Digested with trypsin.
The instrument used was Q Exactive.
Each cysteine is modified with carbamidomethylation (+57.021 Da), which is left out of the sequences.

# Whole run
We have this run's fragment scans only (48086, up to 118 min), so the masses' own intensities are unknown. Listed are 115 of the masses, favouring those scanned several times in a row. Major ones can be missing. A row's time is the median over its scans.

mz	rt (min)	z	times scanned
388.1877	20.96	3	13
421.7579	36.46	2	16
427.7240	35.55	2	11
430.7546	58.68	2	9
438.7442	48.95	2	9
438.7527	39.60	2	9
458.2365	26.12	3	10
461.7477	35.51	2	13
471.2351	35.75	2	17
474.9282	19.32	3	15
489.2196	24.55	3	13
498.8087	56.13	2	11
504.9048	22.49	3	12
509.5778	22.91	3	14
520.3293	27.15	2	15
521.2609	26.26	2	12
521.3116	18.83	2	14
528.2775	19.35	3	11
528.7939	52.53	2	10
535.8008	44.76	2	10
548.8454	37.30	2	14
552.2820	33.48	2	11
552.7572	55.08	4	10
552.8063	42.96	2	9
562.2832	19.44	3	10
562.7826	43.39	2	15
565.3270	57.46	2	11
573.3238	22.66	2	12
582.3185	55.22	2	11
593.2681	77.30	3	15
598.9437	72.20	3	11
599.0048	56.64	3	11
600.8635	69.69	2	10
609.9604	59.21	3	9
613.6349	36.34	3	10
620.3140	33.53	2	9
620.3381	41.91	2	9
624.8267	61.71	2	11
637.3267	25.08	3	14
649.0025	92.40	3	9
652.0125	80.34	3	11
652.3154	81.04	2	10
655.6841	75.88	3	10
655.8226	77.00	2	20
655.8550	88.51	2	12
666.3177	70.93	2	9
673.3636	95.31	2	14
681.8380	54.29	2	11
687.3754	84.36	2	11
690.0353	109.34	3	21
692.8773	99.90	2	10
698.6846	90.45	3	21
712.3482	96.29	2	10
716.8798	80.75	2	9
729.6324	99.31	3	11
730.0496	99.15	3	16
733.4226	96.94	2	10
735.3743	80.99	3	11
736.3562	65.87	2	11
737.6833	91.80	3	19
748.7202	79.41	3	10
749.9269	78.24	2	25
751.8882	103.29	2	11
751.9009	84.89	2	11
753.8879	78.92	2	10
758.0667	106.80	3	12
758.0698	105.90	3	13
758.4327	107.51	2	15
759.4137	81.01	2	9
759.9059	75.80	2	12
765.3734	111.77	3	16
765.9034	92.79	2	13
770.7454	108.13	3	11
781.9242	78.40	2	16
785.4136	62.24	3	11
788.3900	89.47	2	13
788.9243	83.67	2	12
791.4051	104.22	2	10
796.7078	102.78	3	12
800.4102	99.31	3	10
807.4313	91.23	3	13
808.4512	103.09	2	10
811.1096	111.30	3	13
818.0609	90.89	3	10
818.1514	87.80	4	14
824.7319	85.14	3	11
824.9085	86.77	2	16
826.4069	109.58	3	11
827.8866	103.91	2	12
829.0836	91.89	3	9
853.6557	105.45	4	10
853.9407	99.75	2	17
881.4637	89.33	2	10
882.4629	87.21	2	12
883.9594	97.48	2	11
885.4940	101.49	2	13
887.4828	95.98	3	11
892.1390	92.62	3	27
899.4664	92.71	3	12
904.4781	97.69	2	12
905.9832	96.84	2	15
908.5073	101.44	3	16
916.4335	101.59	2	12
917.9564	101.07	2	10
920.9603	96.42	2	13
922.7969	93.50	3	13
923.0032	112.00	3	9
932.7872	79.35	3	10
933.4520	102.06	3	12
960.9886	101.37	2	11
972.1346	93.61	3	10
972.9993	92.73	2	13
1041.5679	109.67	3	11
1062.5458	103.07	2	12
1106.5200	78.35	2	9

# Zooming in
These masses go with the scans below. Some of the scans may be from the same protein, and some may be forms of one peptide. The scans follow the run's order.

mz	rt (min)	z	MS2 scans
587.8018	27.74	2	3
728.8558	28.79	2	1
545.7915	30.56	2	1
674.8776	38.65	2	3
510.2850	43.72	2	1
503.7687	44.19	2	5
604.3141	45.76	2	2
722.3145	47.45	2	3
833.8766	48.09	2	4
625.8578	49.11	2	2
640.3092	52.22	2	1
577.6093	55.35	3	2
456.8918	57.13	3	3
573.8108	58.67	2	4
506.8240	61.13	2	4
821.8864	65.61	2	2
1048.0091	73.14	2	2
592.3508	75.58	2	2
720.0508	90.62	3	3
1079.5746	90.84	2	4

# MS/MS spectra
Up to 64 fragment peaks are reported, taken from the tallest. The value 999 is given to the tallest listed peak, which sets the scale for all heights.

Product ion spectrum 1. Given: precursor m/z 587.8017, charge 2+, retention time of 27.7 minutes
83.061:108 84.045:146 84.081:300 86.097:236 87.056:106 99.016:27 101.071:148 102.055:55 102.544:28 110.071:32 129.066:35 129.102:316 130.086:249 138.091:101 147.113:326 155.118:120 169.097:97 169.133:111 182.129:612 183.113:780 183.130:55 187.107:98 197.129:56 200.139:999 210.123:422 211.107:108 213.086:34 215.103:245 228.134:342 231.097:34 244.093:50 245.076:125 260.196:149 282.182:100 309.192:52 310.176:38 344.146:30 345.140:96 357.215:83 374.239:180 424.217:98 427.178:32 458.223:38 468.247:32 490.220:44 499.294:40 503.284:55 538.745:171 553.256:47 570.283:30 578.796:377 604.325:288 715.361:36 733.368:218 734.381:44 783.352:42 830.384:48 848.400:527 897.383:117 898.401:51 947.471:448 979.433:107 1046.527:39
Proposed peptide: QVVDETENLK 99%
Ion assignments:
83.061 108 ?
84.045 146 Imm-E-H2O
84.081 300 Imm-K-NH3
86.097 236 Imm-L/I
87.056 106 Imm-N
99.016 27 ?
101.071 148 a1
102.055 55 Imm-E
102.544 28 ?
110.071 32 ?
129.066 35 ?
129.102 316 y1-H2O
130.086 249 y1-NH3
138.091 101 ?
147.113 326 y1
155.118 120 ?
169.097 97 ?
169.133 111 ?
182.129 612 ?
183.113 780 ?
183.130 55 ?
187.107 98 int(VD-CO)
197.129 56 ?
200.139 999 a2
210.123 422 b2-H2O
211.107 108 b2-NH3
213.086 34 int(ET-H2O)
215.103 245 int(VD)
228.134 342 b2
231.097 34 int(ET)
244.093 50 int(EN)
245.076 125 int(DE)
260.196 149 y2
282.182 100 ?
309.192 52 b3-H2O
310.176 38 b3-NH3
344.146 30 int(VDE)
345.140 96 int(TEN)
357.215 83 y3-NH3
374.239 180 y3
424.217 98 b4-H2O
427.178 32 ?
458.223 38 int(TENL)
468.247 32 ?
490.220 44 ?
499.294 40 ?
503.284 55 y4
538.745 171 ?
553.256 47 b5-H2O
570.283 30 ?
578.796 377 prec-H2O++
604.325 288 y5
715.361 36 y6-H2O
733.368 218 y6
734.381 44 ?
783.352 42 b7-H2O
830.384 48 y7-H2O
848.400 527 y7
897.383 117 b8-H2O
898.401 51 ?
947.471 448 y8
979.433 107 ?
1046.527 39 y9

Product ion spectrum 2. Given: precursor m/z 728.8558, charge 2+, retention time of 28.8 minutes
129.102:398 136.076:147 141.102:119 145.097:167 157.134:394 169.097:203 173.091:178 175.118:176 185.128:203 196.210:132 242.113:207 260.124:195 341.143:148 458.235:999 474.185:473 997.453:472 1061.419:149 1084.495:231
Proposed peptide: TASISPNVNDPGER 90%
Ion assignments:
129.102 398 ?
136.076 147 ?
141.102 119 ?
145.097 167 a2
157.134 394 ?
169.097 203 ?
173.091 178 b2
175.118 176 y1
185.128 203 ?
196.210 132 ?
242.113 207 b3-H2O
260.124 195 b3
341.143 148 ?
458.235 999 y4
474.185 473 ?
997.453 472 y9
1061.419 149 ?
1084.495 231 y10

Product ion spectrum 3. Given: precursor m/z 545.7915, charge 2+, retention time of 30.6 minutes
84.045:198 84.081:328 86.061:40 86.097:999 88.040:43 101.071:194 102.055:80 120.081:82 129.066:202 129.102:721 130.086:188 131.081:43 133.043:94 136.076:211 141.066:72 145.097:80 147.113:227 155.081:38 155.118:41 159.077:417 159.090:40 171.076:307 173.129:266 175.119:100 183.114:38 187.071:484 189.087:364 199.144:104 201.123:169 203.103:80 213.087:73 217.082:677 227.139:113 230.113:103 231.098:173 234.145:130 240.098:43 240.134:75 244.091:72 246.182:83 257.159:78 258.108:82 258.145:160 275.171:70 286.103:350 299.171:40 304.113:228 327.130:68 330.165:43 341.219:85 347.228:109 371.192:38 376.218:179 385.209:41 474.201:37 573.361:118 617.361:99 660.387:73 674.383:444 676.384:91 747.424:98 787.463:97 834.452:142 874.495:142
Proposed peptide: TDSLGAGLTQK 99%
Ion assignments:
84.045 198 Imm-Q-NH3
84.081 328 Imm-K-NH3
86.061 40 ?
86.097 999 Imm-L/I
88.040 43 Imm-D
101.071 194 Imm-Q
102.055 80 ?
120.081 82 ?
129.066 202 ?
129.102 721 y1-H2O
130.086 188 y1-NH3
131.081 43 ?
133.043 94 ?
136.076 211 ?
141.066 72 ?
145.097 80 ?
147.113 227 y1
155.081 38 ?
155.118 41 ?
159.077 417 ?
159.090 40 ?
171.076 307 ?
173.129 266 ?
175.119 100 ?
183.114 38 ?
187.071 484 ?
189.087 364 a2
199.144 104 ?
201.123 169 ?
203.103 80 ?
213.087 73 ?
217.082 677 b2
227.139 113 ?
230.113 103 ?
231.098 173 ?
234.145 130 ?
240.098 43 ?
240.134 75 ?
244.091 72 ?
246.182 83 ?
257.159 78 y2-H2O
258.108 82 ?
258.145 160 y2-NH3
275.171 70 y2
286.103 350 b3-H2O
299.171 40 int(LGAG)
304.113 228 b3
327.130 68 ?
330.165 43 ?
341.219 85 ?
347.228 109 ?
371.192 38 ?
376.218 179 y3
385.209 41 ?
474.201 37 ?
573.361 118 ?
617.361 99 y6
660.387 73 ?
674.383 444 y7
676.384 91 ?
747.424 98 ?
787.463 97 y8
834.452 142 ?
874.495 142 y9

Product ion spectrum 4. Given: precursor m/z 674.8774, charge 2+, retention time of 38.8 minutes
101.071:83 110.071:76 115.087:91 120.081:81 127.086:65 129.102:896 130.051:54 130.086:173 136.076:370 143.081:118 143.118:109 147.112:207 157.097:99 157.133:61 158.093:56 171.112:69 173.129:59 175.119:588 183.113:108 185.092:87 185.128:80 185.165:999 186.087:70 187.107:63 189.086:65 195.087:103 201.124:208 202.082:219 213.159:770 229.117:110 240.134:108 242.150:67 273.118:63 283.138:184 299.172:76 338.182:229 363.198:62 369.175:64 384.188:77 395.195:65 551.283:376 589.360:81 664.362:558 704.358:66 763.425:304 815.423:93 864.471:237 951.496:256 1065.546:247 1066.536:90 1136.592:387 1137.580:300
Proposed peptide: VLANSTVLSTSTR 99%
Ion assignments:
101.071 83 ?
110.071 76 ?
115.087 91 ?
120.081 81 ?
127.086 65 ?
129.102 896 ?
130.051 54 ?
130.086 173 ?
136.076 370 ?
143.081 118 ?
143.118 109 ?
147.112 207 ?
157.097 99 ?
157.133 61 int(LA-CO)
158.093 56 y1-NH3
171.112 69 ?
173.129 59 int(TV-CO)
175.119 588 y1
183.113 108 int(TV-H2O)
185.092 87 ?
185.128 80 int(LA)
185.165 999 a2
186.087 70 int(AN)
187.107 63 ?
189.086 65 int(ST)
195.087 103 ?
201.124 208 int(TV)
202.082 219 int(NS)
213.159 770 b2
229.117 110 ?
240.134 108 ?
242.150 67 ?
273.118 63 int(ANS)
283.138 184 ?
299.172 76 int(LAN)
338.182 229 ?
363.198 62 y3
369.175 64 ?
384.188 77 ?
395.195 65 ?
551.283 376 y5
589.360 81 ?
664.362 558 y6
704.358 66 ?
763.425 304 y7
815.423 93 ?
864.471 237 y8
951.496 256 y9
1065.546 247 y10
1066.536 90 ?
1136.592 387 y11
1137.580 300 ?

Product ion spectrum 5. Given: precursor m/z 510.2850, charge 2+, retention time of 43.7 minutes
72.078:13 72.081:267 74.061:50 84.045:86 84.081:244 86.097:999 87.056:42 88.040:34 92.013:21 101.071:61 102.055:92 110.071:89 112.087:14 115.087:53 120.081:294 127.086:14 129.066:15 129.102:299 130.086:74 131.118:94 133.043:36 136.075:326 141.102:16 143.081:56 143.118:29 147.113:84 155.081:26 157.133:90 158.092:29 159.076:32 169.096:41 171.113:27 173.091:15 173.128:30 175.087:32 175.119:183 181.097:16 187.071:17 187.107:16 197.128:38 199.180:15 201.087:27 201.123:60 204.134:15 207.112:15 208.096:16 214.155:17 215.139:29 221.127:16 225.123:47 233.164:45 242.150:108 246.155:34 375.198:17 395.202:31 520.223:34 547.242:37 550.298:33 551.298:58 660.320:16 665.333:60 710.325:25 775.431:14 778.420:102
Proposed peptide: LQLNGVGYR 98%
Ion assignments:
72.078 13 ?
72.081 267 Imm-V
74.061 50 ?
84.045 86 Imm-Q-NH3
84.081 244 ?
86.097 999 Imm-L/I
87.056 42 Imm-N
88.040 34 ?
92.013 21 ?
101.071 61 Imm-Q
102.055 92 ?
110.071 89 ?
112.087 14 Imm-R-NH3
115.087 53 ?
120.081 294 ?
127.086 14 ?
129.066 15 ?
129.102 299 ?
130.086 74 ?
131.118 94 ?
133.043 36 ?
136.075 326 Imm-Y
141.102 16 ?
143.081 56 ?
143.118 29 ?
147.113 84 ?
155.081 26 ?
157.133 90 ?
158.092 29 y1-NH3
159.076 32 ?
169.096 41 ?
171.113 27 ?
173.091 15 ?
173.128 30 ?
175.087 32 ?
175.119 183 y1
181.097 16 ?
187.071 17 ?
187.107 16 ?
197.128 38 ?
199.180 15 ?
201.087 27 ?
201.123 60 ?
204.134 15 ?
207.112 15 ?
208.096 16 ?
214.155 17 a2
215.139 29 ?
221.127 16 ?
225.123 47 b2-NH3
233.164 45 ?
242.150 108 b2
246.155 34 ?
375.198 17 ?
395.202 31 y3
520.223 34 ?
547.242 37 ?
550.298 33 ?
551.298 58 y5
660.320 16 ?
665.333 60 y6
710.325 25 ?
775.431 14 ?
778.420 102 y7

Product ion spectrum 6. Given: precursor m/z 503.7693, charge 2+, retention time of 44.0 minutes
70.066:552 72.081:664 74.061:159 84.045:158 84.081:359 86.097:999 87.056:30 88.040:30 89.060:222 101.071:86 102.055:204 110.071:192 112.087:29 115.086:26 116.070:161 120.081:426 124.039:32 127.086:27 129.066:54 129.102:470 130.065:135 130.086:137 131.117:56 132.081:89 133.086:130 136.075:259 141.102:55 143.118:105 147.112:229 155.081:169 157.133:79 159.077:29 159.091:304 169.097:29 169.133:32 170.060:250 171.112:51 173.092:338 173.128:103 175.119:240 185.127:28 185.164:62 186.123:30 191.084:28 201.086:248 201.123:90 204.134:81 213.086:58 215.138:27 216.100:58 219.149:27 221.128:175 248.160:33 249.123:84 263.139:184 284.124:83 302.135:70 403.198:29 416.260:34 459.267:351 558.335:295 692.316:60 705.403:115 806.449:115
Proposed peptide: AETFVGNLR 99%
Ion assignments:
70.066 552 ?
72.081 664 Imm-V
74.061 159 Imm-T
84.045 158 Imm-E-H2O
84.081 359 ?
86.097 999 Imm-L/I
87.056 30 Imm-N
88.040 30 ?
89.060 222 ?
101.071 86 ?
102.055 204 Imm-E
110.071 192 ?
112.087 29 Imm-R-NH3
115.086 26 ?
116.070 161 ?
120.081 426 Imm-F
124.039 32 ?
127.086 27 ?
129.066 54 ?
129.102 470 ?
130.065 135 ?
130.086 137 ?
131.117 56 ?
132.081 89 ?
133.086 130 ?
136.075 259 ?
141.102 55 ?
143.118 105 ?
147.112 229 ?
155.081 169 ?
157.133 79 ?
159.077 29 ?
159.091 304 ?
169.097 29 ?
169.133 32 ?
170.060 250 ?
171.112 51 ?
173.092 338 a2
173.128 103 ?
175.119 240 y1
185.127 28 ?
185.164 62 ?
186.123 30 ?
191.084 28 ?
201.086 248 b2
201.123 90 ?
204.134 81 ?
213.086 58 ?
215.138 27 ?
216.100 58 ?
219.149 27 ?
221.128 175 ?
248.160 33 ?
249.123 84 ?
263.139 184 ?
284.124 83 b3-H2O
302.135 70 b3
403.198 29 ?
416.260 34 ?
459.267 351 y4
558.335 295 y5
692.316 60 ?
705.403 115 y6
806.449 115 y7

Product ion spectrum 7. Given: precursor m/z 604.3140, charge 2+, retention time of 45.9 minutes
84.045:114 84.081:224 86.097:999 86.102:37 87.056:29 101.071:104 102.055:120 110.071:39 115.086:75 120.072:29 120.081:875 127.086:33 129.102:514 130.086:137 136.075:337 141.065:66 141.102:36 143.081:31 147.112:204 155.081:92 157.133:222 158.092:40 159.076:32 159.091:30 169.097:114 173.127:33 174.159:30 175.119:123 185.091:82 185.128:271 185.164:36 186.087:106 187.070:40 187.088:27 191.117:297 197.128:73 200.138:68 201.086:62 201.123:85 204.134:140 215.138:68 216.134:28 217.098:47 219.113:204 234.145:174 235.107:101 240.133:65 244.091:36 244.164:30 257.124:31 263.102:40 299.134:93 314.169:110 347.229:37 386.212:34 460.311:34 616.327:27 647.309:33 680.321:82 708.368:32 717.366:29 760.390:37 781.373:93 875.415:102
Proposed peptide: AFIDLNGQNSK as its M+1 isotope 85%
Ion assignments:
84.045 114 Imm-Q-NH3
84.081 224 Imm-K-NH3
86.097 999 Imm-L/I
86.102 37 ?
87.056 29 Imm-N
101.071 104 Imm-Q
102.055 120 ?
110.071 39 ?
115.086 75 ?
120.072 29 ?
120.081 875 Imm-F
127.086 33 ?
129.102 514 y1-H2O
130.086 137 y1-NH3
136.075 337 ?
141.065 66 ?
141.102 36 ?
143.081 31 ?
147.112 204 y1
155.081 92 ?
157.133 222 ?
158.092 40 int(GQ-CO)
159.076 32 ?
159.091 30 ?
169.097 114 ?
173.127 33 ?
174.159 30 ?
175.119 123 ?
185.091 82 ?
185.128 271 ?
185.164 36 ?
186.087 106 int(GQ)
187.070 40 ?
187.088 27 int(GQ) isotope
191.117 297 a2
197.128 73 ?
200.138 68 ?
201.086 62 ?
201.123 85 ?
204.134 140 ?
215.138 68 ?
216.134 28 y2-H2O
217.098 47 ?
219.113 204 b2
234.145 174 y2
235.107 101 ?
240.133 65 ?
244.091 36 ?
244.164 30 ?
257.124 31 ?
263.102 40 ?
299.134 93 ?
314.169 110 ?
347.229 37 ?
386.212 34 ?
460.311 34 ?
616.327 27 ?
647.309 33 y6
680.321 82 ?
708.368 32 ?
717.366 29 ?
760.390 37 y7
781.373 93 ?
875.415 102 y8

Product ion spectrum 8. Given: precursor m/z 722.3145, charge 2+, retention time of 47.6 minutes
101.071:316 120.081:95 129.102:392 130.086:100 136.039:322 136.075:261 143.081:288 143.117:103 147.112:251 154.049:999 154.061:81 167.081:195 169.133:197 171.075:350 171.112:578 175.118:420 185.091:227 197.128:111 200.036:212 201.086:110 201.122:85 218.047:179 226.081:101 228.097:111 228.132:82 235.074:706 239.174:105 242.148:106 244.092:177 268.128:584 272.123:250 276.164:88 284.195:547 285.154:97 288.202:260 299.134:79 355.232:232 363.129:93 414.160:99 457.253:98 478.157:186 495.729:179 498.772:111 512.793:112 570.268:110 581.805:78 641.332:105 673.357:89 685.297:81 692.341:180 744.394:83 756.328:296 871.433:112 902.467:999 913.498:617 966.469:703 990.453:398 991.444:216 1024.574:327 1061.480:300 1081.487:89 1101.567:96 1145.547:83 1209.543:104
Proposed peptide: SM[Oxidation]QDPIADM[Oxidation]FTR 99%
Ion assignments:
101.071 316 Imm-Q
120.081 95 Imm-F
129.102 392 ?
130.086 100 ?
136.039 322 ?
136.075 261 ?
143.081 288 ?
143.117 103 ?
147.112 251 ?
154.049 999 ?
154.061 81 ?
167.081 195 ?
169.133 197 ?
171.075 350 b2-CH4SO
171.112 578 ?
175.118 420 y1
185.091 227 ?
197.128 111 ?
200.036 212 ?
201.086 110 ?
201.122 85 ?
218.047 179 ?
226.081 101 ?
228.097 111 ?
228.132 82 ?
235.074 706 b2
239.174 105 ?
242.148 106 ?
244.092 177 ?
268.128 584 ?
272.123 250 ?
276.164 88 y2
284.195 547 ?
285.154 97 ?
288.202 260 ?
299.134 79 b3-CH4SO
355.232 232 ?
363.129 93 b3
414.160 99 b4-CH4SO
457.253 98 ?
478.157 186 b4
495.729 179 ?
498.772 111 ?
512.793 112 ?
570.268 110 y4
581.805 78 ?
641.332 105 ?
673.357 89 ?
685.297 81 y5
692.341 180 ?
744.394 83 ?
756.328 296 y6
871.433 112 ?
902.467 999 y8-CH4SO
913.498 617 ?
966.469 703 y8
990.453 398 ?
991.444 216 ?
1024.574 327 ?
1061.480 300 ?
1081.487 89 y9
1101.567 96 ?
1145.547 83 y10-CH4SO
1209.543 104 y10

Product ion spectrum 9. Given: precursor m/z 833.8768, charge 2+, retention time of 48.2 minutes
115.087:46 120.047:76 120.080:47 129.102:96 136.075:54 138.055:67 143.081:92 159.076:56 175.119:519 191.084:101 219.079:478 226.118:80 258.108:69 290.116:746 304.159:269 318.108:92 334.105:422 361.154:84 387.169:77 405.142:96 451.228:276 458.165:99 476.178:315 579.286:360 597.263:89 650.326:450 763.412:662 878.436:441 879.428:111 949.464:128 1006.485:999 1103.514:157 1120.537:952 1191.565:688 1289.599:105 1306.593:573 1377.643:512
Proposed peptide: unidentified

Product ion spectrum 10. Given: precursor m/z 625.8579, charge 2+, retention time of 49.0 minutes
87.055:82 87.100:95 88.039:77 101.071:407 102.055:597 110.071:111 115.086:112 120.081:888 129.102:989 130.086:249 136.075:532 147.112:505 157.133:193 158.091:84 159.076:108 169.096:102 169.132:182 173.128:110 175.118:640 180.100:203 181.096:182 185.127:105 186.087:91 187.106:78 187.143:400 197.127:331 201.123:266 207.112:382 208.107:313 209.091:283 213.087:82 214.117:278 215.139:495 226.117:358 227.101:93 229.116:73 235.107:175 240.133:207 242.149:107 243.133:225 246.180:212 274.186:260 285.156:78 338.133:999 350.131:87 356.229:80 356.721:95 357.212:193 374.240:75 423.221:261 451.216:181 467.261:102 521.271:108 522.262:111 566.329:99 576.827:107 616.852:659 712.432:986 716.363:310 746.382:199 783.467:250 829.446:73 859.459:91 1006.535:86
Proposed peptide: QPELAPQLQVK 99%
Ion assignments:
87.055 82 ?
87.100 95 ?
88.039 77 ?
101.071 407 a1
102.055 597 Imm-E
110.071 111 ?
115.086 112 ?
120.081 888 ?
129.102 989 y1-H2O
130.086 249 y1-NH3
136.075 532 ?
147.112 505 y1
157.133 193 ?
158.091 84 ?
159.076 108 ?
169.096 102 ?
169.132 182 ?
173.128 110 ?
175.118 640 ?
180.100 203 ?
181.096 182 ?
185.127 105 ?
186.087 91 ?
187.106 78 ?
187.143 400 ?
197.127 331 ?
201.123 266 ?
207.112 382 ?
208.107 313 b2-H2O
209.091 283 b2-NH3
213.087 82 ?
214.117 278 ?
215.139 495 ?
226.117 358 b2
227.101 93 ?
229.116 73 ?
235.107 175 ?
240.133 207 ?
242.149 107 ?
243.133 225 ?
246.180 212 y2
274.186 260 ?
285.156 78 ?
338.133 999 b3-NH3
350.131 87 ?
356.229 80 y3-H2O
356.721 95 y6++
357.212 193 y3-NH3
374.240 75 y3
423.221 261 ?
451.216 181 b4-NH3
467.261 102 int(PQLQ)
521.271 108 b5-H2O
522.262 111 ?
566.329 99 int(PQLQV)
576.827 107 ?
616.852 659 prec-H2O++
712.432 986 y6
716.363 310 ?
746.382 199 b7-H2O
783.467 250 y7
829.446 73 ?
859.459 91 b8-H2O
1006.535 86 ?

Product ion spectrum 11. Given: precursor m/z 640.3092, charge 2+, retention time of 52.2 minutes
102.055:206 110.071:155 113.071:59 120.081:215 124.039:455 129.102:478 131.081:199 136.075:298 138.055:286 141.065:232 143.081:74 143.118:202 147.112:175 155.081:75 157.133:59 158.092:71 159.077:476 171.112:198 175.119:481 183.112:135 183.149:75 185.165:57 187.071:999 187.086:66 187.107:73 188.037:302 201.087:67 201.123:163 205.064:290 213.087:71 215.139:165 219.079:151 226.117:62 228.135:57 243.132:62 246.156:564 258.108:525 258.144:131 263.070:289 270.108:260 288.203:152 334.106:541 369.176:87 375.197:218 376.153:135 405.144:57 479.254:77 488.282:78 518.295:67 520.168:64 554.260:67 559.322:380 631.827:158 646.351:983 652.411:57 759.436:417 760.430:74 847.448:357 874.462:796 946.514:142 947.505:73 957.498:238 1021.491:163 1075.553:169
Proposed peptide: GM[Oxidation]EVSELTELR 90%
Ion assignments:
102.055 206 Imm-E
110.071 155 ?
113.071 59 ?
120.081 215 ?
124.039 455 ?
129.102 478 ?
131.081 199 ?
136.075 298 ?
138.055 286 ?
141.065 232 b2-CH4SO
143.081 74 ?
143.118 202 ?
147.112 175 ?
155.081 75 ?
157.133 59 ?
158.092 71 y1-NH3
159.077 476 ?
171.112 198 ?
175.119 481 y1
183.112 135 ?
183.149 75 ?
185.165 57 ?
187.071 999 ?
187.086 66 ?
187.107 73 ?
188.037 302 ?
201.087 67 ?
201.123 163 ?
205.064 290 b2
213.087 71 ?
215.139 165 ?
219.079 151 ?
226.117 62 ?
228.135 57 ?
243.132 62 ?
246.156 564 ?
258.108 525 ?
258.144 131 ?
263.070 289 ?
270.108 260 b3-CH4SO
288.203 152 y2
334.106 541 b3
369.176 87 b4-CH4SO
375.197 218 ?
376.153 135 ?
405.144 57 ?
479.254 77 ?
488.282 78 ?
518.295 67 y4
520.168 64 ?
554.260 67 ?
559.322 380 ?
631.827 158 ?
646.351 983 ?
652.411 57 ?
759.436 417 ?
760.430 74 y6
847.448 357 y7
874.462 796 ?
946.514 142 y8
947.505 73 ?
957.498 238 ?
1021.491 163 ?
1075.553 169 y9

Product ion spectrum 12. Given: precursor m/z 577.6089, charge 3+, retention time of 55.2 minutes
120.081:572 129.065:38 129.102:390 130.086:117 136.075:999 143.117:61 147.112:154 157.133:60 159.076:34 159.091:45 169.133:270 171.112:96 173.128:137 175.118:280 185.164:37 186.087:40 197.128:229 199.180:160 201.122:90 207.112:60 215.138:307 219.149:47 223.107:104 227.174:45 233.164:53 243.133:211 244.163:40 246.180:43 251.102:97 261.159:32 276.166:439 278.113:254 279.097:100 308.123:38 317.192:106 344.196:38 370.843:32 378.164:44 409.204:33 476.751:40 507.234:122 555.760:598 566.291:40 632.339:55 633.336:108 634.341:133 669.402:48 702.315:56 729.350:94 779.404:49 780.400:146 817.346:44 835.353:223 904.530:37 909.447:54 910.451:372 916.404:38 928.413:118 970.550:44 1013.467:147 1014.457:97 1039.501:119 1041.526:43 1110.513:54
Proposed peptide: GGYFPVPPVDSSHDTR 99%
Ion assignments:
120.081 572 Imm-F
129.065 38 ?
129.102 390 ?
130.086 117 ?
136.075 999 Imm-Y
143.117 61 ?
147.112 154 ?
157.133 60 ?
159.076 34 ?
159.091 45 ?
169.133 270 int(PV-CO)
171.112 96 ?
173.128 137 ?
175.118 280 y1
185.164 37 ?
186.087 40 ?
197.128 229 int(PV)
199.180 160 ?
201.122 90 ?
207.112 60 ?
215.138 307 ?
219.149 47 ?
223.107 104 ?
227.174 45 ?
233.164 53 ?
243.133 211 ?
244.163 40 ?
246.180 43 ?
251.102 97 ?
261.159 32 ?
276.166 439 y2
278.113 254 b3
279.097 100 ?
308.123 38 ?
317.192 106 ?
344.196 38 int(FPV)
370.843 32 ?
378.164 44 ?
409.204 33 int(PPVD)
476.751 40 ?
507.234 122 y9++
555.760 598 y10++
566.291 40 ?
632.339 55 ?
633.336 108 ?
634.341 133 ?
669.402 48 ?
702.315 56 y6
729.350 94 ?
779.404 49 ?
780.400 146 ?
817.346 44 y7
835.353 223 ?
904.530 37 ?
909.447 54 ?
910.451 372 ?
916.404 38 y8
928.413 118 ?
970.550 44 ?
1013.467 147 y9
1014.457 97 ?
1039.501 119 ?
1041.526 43 ?
1110.513 54 y10

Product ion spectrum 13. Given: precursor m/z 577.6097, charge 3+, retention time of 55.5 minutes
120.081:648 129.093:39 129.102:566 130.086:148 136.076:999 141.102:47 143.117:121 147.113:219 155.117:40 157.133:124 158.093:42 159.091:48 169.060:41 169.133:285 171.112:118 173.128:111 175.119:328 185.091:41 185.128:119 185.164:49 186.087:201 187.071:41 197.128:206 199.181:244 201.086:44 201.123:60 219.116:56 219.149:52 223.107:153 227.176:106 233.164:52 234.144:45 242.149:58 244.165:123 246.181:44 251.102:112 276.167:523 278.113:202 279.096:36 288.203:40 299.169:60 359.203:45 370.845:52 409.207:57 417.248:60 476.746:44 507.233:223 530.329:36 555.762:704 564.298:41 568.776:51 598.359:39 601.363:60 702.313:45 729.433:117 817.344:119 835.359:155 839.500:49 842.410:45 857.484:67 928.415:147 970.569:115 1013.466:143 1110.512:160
Same precursor as scan 12 and at about the same time. The peaks in common include scan 12's y1, y2, y6, y7, y9, y9++, y10 and y10++.
Proposed peptide: GGYFPVPPVDSSHDTR 90%
Ion assignments:
120.081 648 Imm-F
129.093 39 ?
129.102 566 ?
130.086 148 ?
136.076 999 Imm-Y
141.102 47 ?
143.117 121 ?
147.113 219 ?
155.117 40 ?
157.133 124 ?
158.093 42 y1-NH3
159.091 48 ?
169.060 41 ?
169.133 285 int(PV-CO)
171.112 118 ?
173.128 111 ?
175.119 328 y1
185.091 41 ?
185.128 119 ?
185.164 49 ?
186.087 201 ?
187.071 41 ?
197.128 206 int(PV)
199.181 244 ?
201.086 44 ?
201.123 60 ?
219.116 56 ?
219.149 52 ?
223.107 153 ?
227.176 106 ?
233.164 52 ?
234.144 45 ?
242.149 58 ?
244.165 123 ?
246.181 44 ?
251.102 112 ?
276.167 523 y2
278.113 202 b3
279.096 36 ?
288.203 40 ?
299.169 60 ?
359.203 45 ?
370.845 52 ?
409.207 57 int(PPVD)
417.248 60 ?
476.746 44 ?
507.233 223 y9++
530.329 36 ?
555.762 704 y10++
564.298 41 ?
568.776 51 ?
598.359 39 ?
601.363 60 ?
702.313 45 y6
729.433 117 ?
817.344 119 y7
835.359 155 ?
839.500 49 ?
842.410 45 ?
857.484 67 ?
928.415 147 ?
970.569 115 ?
1013.466 143 y9
1110.512 160 y10

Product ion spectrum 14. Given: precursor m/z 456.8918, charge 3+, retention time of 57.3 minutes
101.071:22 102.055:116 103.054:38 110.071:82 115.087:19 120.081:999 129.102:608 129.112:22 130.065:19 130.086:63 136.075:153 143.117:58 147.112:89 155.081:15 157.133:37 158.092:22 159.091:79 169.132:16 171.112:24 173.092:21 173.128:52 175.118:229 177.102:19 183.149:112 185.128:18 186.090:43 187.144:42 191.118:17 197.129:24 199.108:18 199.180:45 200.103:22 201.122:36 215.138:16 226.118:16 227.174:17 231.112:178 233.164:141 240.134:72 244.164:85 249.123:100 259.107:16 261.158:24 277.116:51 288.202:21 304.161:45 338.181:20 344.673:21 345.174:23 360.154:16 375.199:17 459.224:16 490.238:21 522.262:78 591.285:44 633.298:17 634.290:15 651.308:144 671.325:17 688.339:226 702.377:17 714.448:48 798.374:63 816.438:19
Proposed peptide: EFFEKPTWER 99%
Ion assignments:
101.071 22 ?
102.055 116 a1
103.054 38 ?
110.071 82 ?
115.087 19 ?
120.081 999 Imm-F
129.102 608 ?
129.112 22 Imm-R
130.065 19 ?
130.086 63 ?
136.075 153 ?
143.117 58 ?
147.112 89 ?
155.081 15 ?
157.133 37 ?
158.092 22 y1-NH3
159.091 79 Imm-W
169.132 16 ?
171.112 24 int(PT-CO)
173.092 21 ?
173.128 52 ?
175.118 229 y1
177.102 19 ?
183.149 112 ?
185.128 18 ?
186.090 43 ?
187.144 42 ?
191.118 17 ?
197.129 24 ?
199.108 18 int(PT)
199.180 45 ?
200.103 22 ?
201.122 36 ?
215.138 16 ?
226.118 16 ?
227.174 17 ?
231.112 178 ?
233.164 141 ?
240.134 72 ?
244.164 85 ?
249.123 100 a2
259.107 16 b2-H2O
261.158 24 ?
277.116 51 b2
288.202 21 ?
304.161 45 y2
338.181 20 ?
344.673 21 y5++
345.174 23 ?
360.154 16 ?
375.199 17 ?
459.224 16 ?
490.238 21 y3
522.262 78 ?
591.285 44 y4
633.298 17 ?
634.290 15 ?
651.308 144 ?
671.325 17 ?
688.339 226 y5
702.377 17 ?
714.448 48 ?
798.374 63 ?
816.438 19 y6

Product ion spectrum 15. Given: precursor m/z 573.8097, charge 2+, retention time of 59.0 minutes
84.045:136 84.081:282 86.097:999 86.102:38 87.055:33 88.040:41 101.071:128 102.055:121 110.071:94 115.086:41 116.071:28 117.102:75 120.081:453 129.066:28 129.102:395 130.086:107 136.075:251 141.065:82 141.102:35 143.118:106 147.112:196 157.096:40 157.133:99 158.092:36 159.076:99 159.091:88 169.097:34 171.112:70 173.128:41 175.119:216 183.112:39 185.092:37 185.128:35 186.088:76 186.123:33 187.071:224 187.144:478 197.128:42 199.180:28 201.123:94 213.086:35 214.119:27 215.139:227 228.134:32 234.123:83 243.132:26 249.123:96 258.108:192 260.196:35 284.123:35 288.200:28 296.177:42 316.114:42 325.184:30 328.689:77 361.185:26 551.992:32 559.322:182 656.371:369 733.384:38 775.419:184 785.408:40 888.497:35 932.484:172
Proposed peptide: TLFEPGEVVR 99%
Ion assignments:
84.045 136 Imm-E-H2O
84.081 282 ?
86.097 999 Imm-L/I
86.102 38 ?
87.055 33 ?
88.040 41 ?
101.071 128 ?
102.055 121 Imm-E
110.071 94 ?
115.086 41 ?
116.071 28 ?
117.102 75 ?
120.081 453 Imm-F
129.066 28 ?
129.102 395 ?
130.086 107 ?
136.075 251 ?
141.065 82 ?
141.102 35 ?
143.118 106 ?
147.112 196 ?
157.096 40 ?
157.133 99 ?
158.092 36 y1-NH3
159.076 99 int(GE-CO)
159.091 88 ?
169.097 34 ?
171.112 70 ?
173.128 41 ?
175.119 216 y1
183.112 39 ?
185.092 37 ?
185.128 35 ?
186.088 76 ?
186.123 33 ?
187.071 224 int(GE)
187.144 478 a2
197.128 42 b2-H2O
199.180 28 ?
201.123 94 ?
213.086 35 ?
214.119 27 ?
215.139 227 b2
228.134 32 ?
234.123 83 ?
243.132 26 ?
249.123 96 ?
258.108 192 ?
260.196 35 ?
284.123 35 int(EPG)
288.200 28 ?
296.177 42 ?
316.114 42 ?
325.184 30 ?
328.689 77 y6++
361.185 26 ?
551.992 32 ?
559.322 182 y5
656.371 369 y6
733.384 38 ?
775.419 184 ?
785.408 40 y7
888.497 35 ?
932.484 172 y8

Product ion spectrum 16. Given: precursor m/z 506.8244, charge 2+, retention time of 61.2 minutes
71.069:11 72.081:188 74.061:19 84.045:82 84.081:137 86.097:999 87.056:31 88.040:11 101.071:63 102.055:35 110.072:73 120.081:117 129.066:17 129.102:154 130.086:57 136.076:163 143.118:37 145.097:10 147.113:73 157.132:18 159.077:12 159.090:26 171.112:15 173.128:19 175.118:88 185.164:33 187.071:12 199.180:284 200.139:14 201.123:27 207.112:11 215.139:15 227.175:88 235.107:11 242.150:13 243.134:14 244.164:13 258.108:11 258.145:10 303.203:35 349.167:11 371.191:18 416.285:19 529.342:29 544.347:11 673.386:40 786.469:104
Proposed peptide: IIIEQLGVK 99%
Ion assignments:
71.069 11 ?
72.081 188 Imm-V
74.061 19 ?
84.045 82 Imm-E-H2O
84.081 137 Imm-K-NH3
86.097 999 Imm-L/I
87.056 31 ?
88.040 11 ?
101.071 63 Imm-Q
102.055 35 Imm-E
110.072 73 ?
120.081 117 ?
129.066 17 ?
129.102 154 y1-H2O
130.086 57 y1-NH3
136.076 163 ?
143.118 37 int(LG-CO)
145.097 10 ?
147.113 73 y1
157.132 18 ?
159.077 12 ?
159.090 26 ?
171.112 15 int(LG)
173.128 19 ?
175.118 88 ?
185.164 33 ?
187.071 12 ?
199.180 284 a2
200.139 14 ?
201.123 27 ?
207.112 11 ?
215.139 15 int(IE-CO)
227.175 88 b2
235.107 11 ?
242.150 13 int(QL)
243.134 14 int(IE)
244.164 13 ?
258.108 11 int(EQ)
258.145 10 ?
303.203 35 y3
349.167 11 ?
371.191 18 int(IEQ)
416.285 19 y4
529.342 29 ?
544.347 11 y5
673.386 40 y6
786.469 104 y7

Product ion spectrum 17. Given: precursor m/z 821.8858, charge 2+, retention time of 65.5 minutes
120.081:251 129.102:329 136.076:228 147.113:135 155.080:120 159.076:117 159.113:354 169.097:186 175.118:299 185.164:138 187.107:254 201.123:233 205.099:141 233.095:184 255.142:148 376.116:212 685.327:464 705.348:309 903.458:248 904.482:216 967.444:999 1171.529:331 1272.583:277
Proposed peptide: SVSPTGFFDSESQVR 99%
Ion assignments:
120.081 251 Imm-F
129.102 329 ?
136.076 228 ?
147.113 135 ?
155.080 120 ?
159.076 117 int(TG)
159.113 354 a2
169.097 186 b2-H2O
175.118 299 y1
185.164 138 ?
187.107 254 b2
201.123 233 ?
205.099 141 ?
233.095 184 ?
255.142 148 ?
376.116 212 ?
685.327 464 y12++
705.348 309 y6
903.458 248 ?
904.482 216 ?
967.444 999 y8
1171.529 331 y10
1272.583 277 y11

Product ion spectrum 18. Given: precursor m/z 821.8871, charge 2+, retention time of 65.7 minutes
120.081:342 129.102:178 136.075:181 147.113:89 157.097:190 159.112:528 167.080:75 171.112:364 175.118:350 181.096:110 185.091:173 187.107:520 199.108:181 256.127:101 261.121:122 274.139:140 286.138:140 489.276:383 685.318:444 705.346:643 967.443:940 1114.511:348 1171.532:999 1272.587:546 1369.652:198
Same precursor as scan 17 and at about the same time. The peaks in common include that scan's b2, y1, y6, y8, y10, y11 and y12++.
Proposed peptide: SVSPTGFFDSESQVR 99%
Ion assignments:
120.081 342 Imm-F
129.102 178 ?
136.075 181 ?
147.113 89 ?
157.097 190 int(SP-CO)
159.112 528 a2
167.080 75 int(SP-H2O)
171.112 364 int(PT-CO)
175.118 350 y1
181.096 110 int(PT-H2O)
185.091 173 int(SP)
187.107 520 b2
199.108 181 int(PT)
256.127 101 b3-H2O
261.121 122 ?
274.139 140 b3
286.138 140 int(SPT)
489.276 383 y4
685.318 444 y12++
705.346 643 y6
967.443 940 y8
1114.511 348 y9
1171.532 999 y10
1272.587 546 y11
1369.652 198 ?

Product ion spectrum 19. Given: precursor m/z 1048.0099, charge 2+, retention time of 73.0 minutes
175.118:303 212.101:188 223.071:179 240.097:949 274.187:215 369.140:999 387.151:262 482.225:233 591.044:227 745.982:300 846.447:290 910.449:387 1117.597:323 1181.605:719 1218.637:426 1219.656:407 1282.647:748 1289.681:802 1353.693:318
Proposed peptide: EQELNQATGTLGEM[Oxidation]FGVVR 90%
Ion assignments:
175.118 303 y1
212.101 188 ?
223.071 179 ?
240.097 949 b2-H2O
274.187 215 y2
369.140 999 b3-H2O
387.151 262 b3
482.225 233 b4-H2O
591.044 227 ?
745.982 300 ?
846.447 290 y8-CH4SO
910.449 387 y8
1117.597 323 y11-CH4SO
1181.605 719 y11
1218.637 426 ?
1219.656 407 ?
1282.647 748 y12
1289.681 802 y13-CH4SO
1353.693 318 y13

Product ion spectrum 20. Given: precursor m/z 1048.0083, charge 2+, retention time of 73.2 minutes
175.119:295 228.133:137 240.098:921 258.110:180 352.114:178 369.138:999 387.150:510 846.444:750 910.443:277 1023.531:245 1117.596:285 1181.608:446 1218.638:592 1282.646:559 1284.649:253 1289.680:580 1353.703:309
Same precursor as scan 19 and at about the same time. Recurring here: that scan's b3, y1, y8, y11, y12 and y13.
Proposed peptide: EQELNQATGTLGEM[Oxidation]FGVVR 90%
Ion assignments:
175.119 295 y1
228.133 137 int(LN)
240.098 921 b2-H2O
258.110 180 b2
352.114 178 ?
369.138 999 b3-H2O
387.150 510 b3
846.444 750 y8-CH4SO
910.443 277 y8
1023.531 245 y9
1117.596 285 y11-CH4SO
1181.608 446 y11
1218.638 592 ?
1282.646 559 y12
1284.649 253 ?
1289.680 580 y13-CH4SO
1353.703 309 y13

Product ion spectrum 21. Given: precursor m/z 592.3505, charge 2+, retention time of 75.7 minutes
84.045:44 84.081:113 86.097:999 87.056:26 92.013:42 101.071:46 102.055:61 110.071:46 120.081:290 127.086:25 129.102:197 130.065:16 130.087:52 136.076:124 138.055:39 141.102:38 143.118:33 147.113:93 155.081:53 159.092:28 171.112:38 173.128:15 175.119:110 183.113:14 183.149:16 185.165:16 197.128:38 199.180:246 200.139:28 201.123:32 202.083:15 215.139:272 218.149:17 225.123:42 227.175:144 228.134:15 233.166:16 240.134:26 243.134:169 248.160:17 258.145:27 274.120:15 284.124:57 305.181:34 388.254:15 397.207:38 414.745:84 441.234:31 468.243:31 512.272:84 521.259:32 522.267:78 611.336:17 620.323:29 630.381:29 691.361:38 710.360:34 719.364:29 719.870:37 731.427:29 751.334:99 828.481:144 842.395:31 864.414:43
Proposed peptide: ELLPTLEAVAK 99%
Ion assignments:
84.045 44 Imm-E-H2O
84.081 113 Imm-K-NH3
86.097 999 Imm-L/I
87.056 26 ?
92.013 42 ?
101.071 46 ?
102.055 61 a1
110.071 46 ?
120.081 290 ?
127.086 25 ?
129.102 197 y1-H2O
130.065 16 ?
130.087 52 y1-NH3
136.076 124 ?
138.055 39 ?
141.102 38 ?
143.118 33 int(AV-CO)
147.113 93 y1
155.081 53 ?
159.092 28 ?
171.112 38 int(AV)
173.128 15 ?
175.119 110 ?
183.113 14 ?
183.149 16 ?
185.165 16 ?
197.128 38 ?
199.180 246 int(LL-CO)
200.139 28 y2-H2O
201.123 32 y2-NH3
202.083 15 ?
215.139 272 a2
218.149 17 y2
225.123 42 b2-H2O
227.175 144 int(LL)
228.134 15 ?
233.166 16 ?
240.134 26 ?
243.134 169 b2
248.160 17 ?
258.145 27 ?
274.120 15 ?
284.124 57 ?
305.181 34 ?
388.254 15 y4
397.207 38 ?
414.745 84 y8++
441.234 31 int(PTLE)
468.243 31 ?
512.272 84 int(PTLEA)
521.259 32 ?
522.267 78 ?
611.336 17 int(PTLEAV)
620.323 29 ?
630.381 29 y6
691.361 38 ?
710.360 34 ?
719.364 29 ?
719.870 37 ?
731.427 29 y7
751.334 99 ?
828.481 144 y8
842.395 31 ?
864.414 43 ?

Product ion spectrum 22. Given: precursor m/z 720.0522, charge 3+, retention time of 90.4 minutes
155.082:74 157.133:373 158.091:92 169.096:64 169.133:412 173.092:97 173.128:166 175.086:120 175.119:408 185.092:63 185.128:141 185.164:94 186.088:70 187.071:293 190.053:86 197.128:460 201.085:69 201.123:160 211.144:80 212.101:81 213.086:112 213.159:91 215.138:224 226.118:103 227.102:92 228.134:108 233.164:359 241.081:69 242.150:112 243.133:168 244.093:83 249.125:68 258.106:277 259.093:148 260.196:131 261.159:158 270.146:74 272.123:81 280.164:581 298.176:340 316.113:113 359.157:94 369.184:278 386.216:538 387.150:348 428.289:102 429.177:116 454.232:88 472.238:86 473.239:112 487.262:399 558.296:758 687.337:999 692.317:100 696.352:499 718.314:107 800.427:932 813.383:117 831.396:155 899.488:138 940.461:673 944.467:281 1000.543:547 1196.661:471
Proposed peptide: IFTEDGVSIPVTVIEATPNR 99%
Ion assignments:
155.082 74 int(AT-H2O)
157.133 373 ?
158.091 92 y1-NH3
169.096 64 ?
169.133 412 int(PV-CO)
173.092 97 int(AT)
173.128 166 int(SI-CO)
175.086 120 ?
175.119 408 y1
185.092 63 ?
185.128 141 ?
185.164 94 int(VI-CO)
186.088 70 ?
187.071 293 ?
190.053 86 ?
197.128 460 int(PV)
201.085 69 int(EA)
201.123 160 int(SI)
211.144 80 int(IP)
212.101 81 int(PN)
213.086 112 ?
213.159 91 int(VI)
215.138 224 int(IE-CO)
226.118 103 ?
227.102 92 ?
228.134 108 ?
233.164 359 a2
241.081 69 ?
242.150 112 ?
243.133 168 int(IE)
244.093 83 ?
249.125 68 int(FT)
258.106 277 ?
259.093 148 ?
260.196 131 ?
261.159 158 b2
270.146 74 int(ATP)
272.123 81 int(DGV)
280.164 581 int(SIP-H2O)
298.176 340 int(SIP)
316.113 113 ?
359.157 94 int(DGVS)
369.184 278 y3-NH3
386.216 538 y3
387.150 348 ?
428.289 102 ?
429.177 116 ?
454.232 88 ?
472.238 86 ?
473.239 112 b4-H2O
487.262 399 y4
558.296 758 y5
687.337 999 y6
692.317 100 ?
696.352 499 ?
718.314 107 ?
800.427 932 y7
813.383 117 ?
831.396 155 b8-H2O
899.488 138 y8
940.461 673 ?
944.467 281 b9-H2O
1000.543 547 y9
1196.661 471 y11

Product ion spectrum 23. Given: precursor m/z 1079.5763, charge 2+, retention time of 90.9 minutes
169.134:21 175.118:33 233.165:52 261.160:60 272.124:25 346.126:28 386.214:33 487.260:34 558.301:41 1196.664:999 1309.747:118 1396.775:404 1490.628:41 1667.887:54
Same neutral mass as scan 22, at another charge. Shared peaks include scan 22's b2, y1, y3, y4, y5 and y11.
Proposed peptide: IFTEDGVSIPVTVIEATPNR 90%
Ion assignments:
169.134 21 ?
175.118 33 y1
233.165 52 a2
261.160 60 b2
272.124 25 int(DGV)
346.126 28 int(TED)
386.214 33 y3
487.260 34 y4
558.301 41 y5
1196.664 999 y11
1309.747 118 y12
1396.775 404 y13
1490.628 41 ?
1667.887 54 y16

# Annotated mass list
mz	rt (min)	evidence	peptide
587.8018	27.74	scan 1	QVVDETENLK
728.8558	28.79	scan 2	TASISPNVNDPGER
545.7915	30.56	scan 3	TDSLGAGLTQK
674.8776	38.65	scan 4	VLANSTVLSTSTR
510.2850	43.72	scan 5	LQLNGVGYR
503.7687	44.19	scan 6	AETFVGNLR
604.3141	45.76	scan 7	AFIDLNGQNSK as its M+1 isotope
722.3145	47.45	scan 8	SM[Oxidation]QDPIADM[Oxidation]FTR
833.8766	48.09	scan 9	no label
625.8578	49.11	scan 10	QPELAPQLQVK
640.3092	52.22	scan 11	GM[Oxidation]EVSELTELR
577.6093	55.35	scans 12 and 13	GGYFPVPPVDSSHDTR
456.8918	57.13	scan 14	EFFEKPTWER
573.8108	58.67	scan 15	TLFEPGEVVR
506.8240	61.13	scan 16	IIIEQLGVK
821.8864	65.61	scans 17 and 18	SVSPTGFFDSESQVR
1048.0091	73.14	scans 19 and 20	EQELNQATGTLGEM[Oxidation]FGVVR
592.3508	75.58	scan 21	ELLPTLEAVAK
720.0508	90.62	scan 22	IFTEDGVSIPVTVIEATPNR
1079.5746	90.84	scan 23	IFTEDGVSIPVTVIEATPNR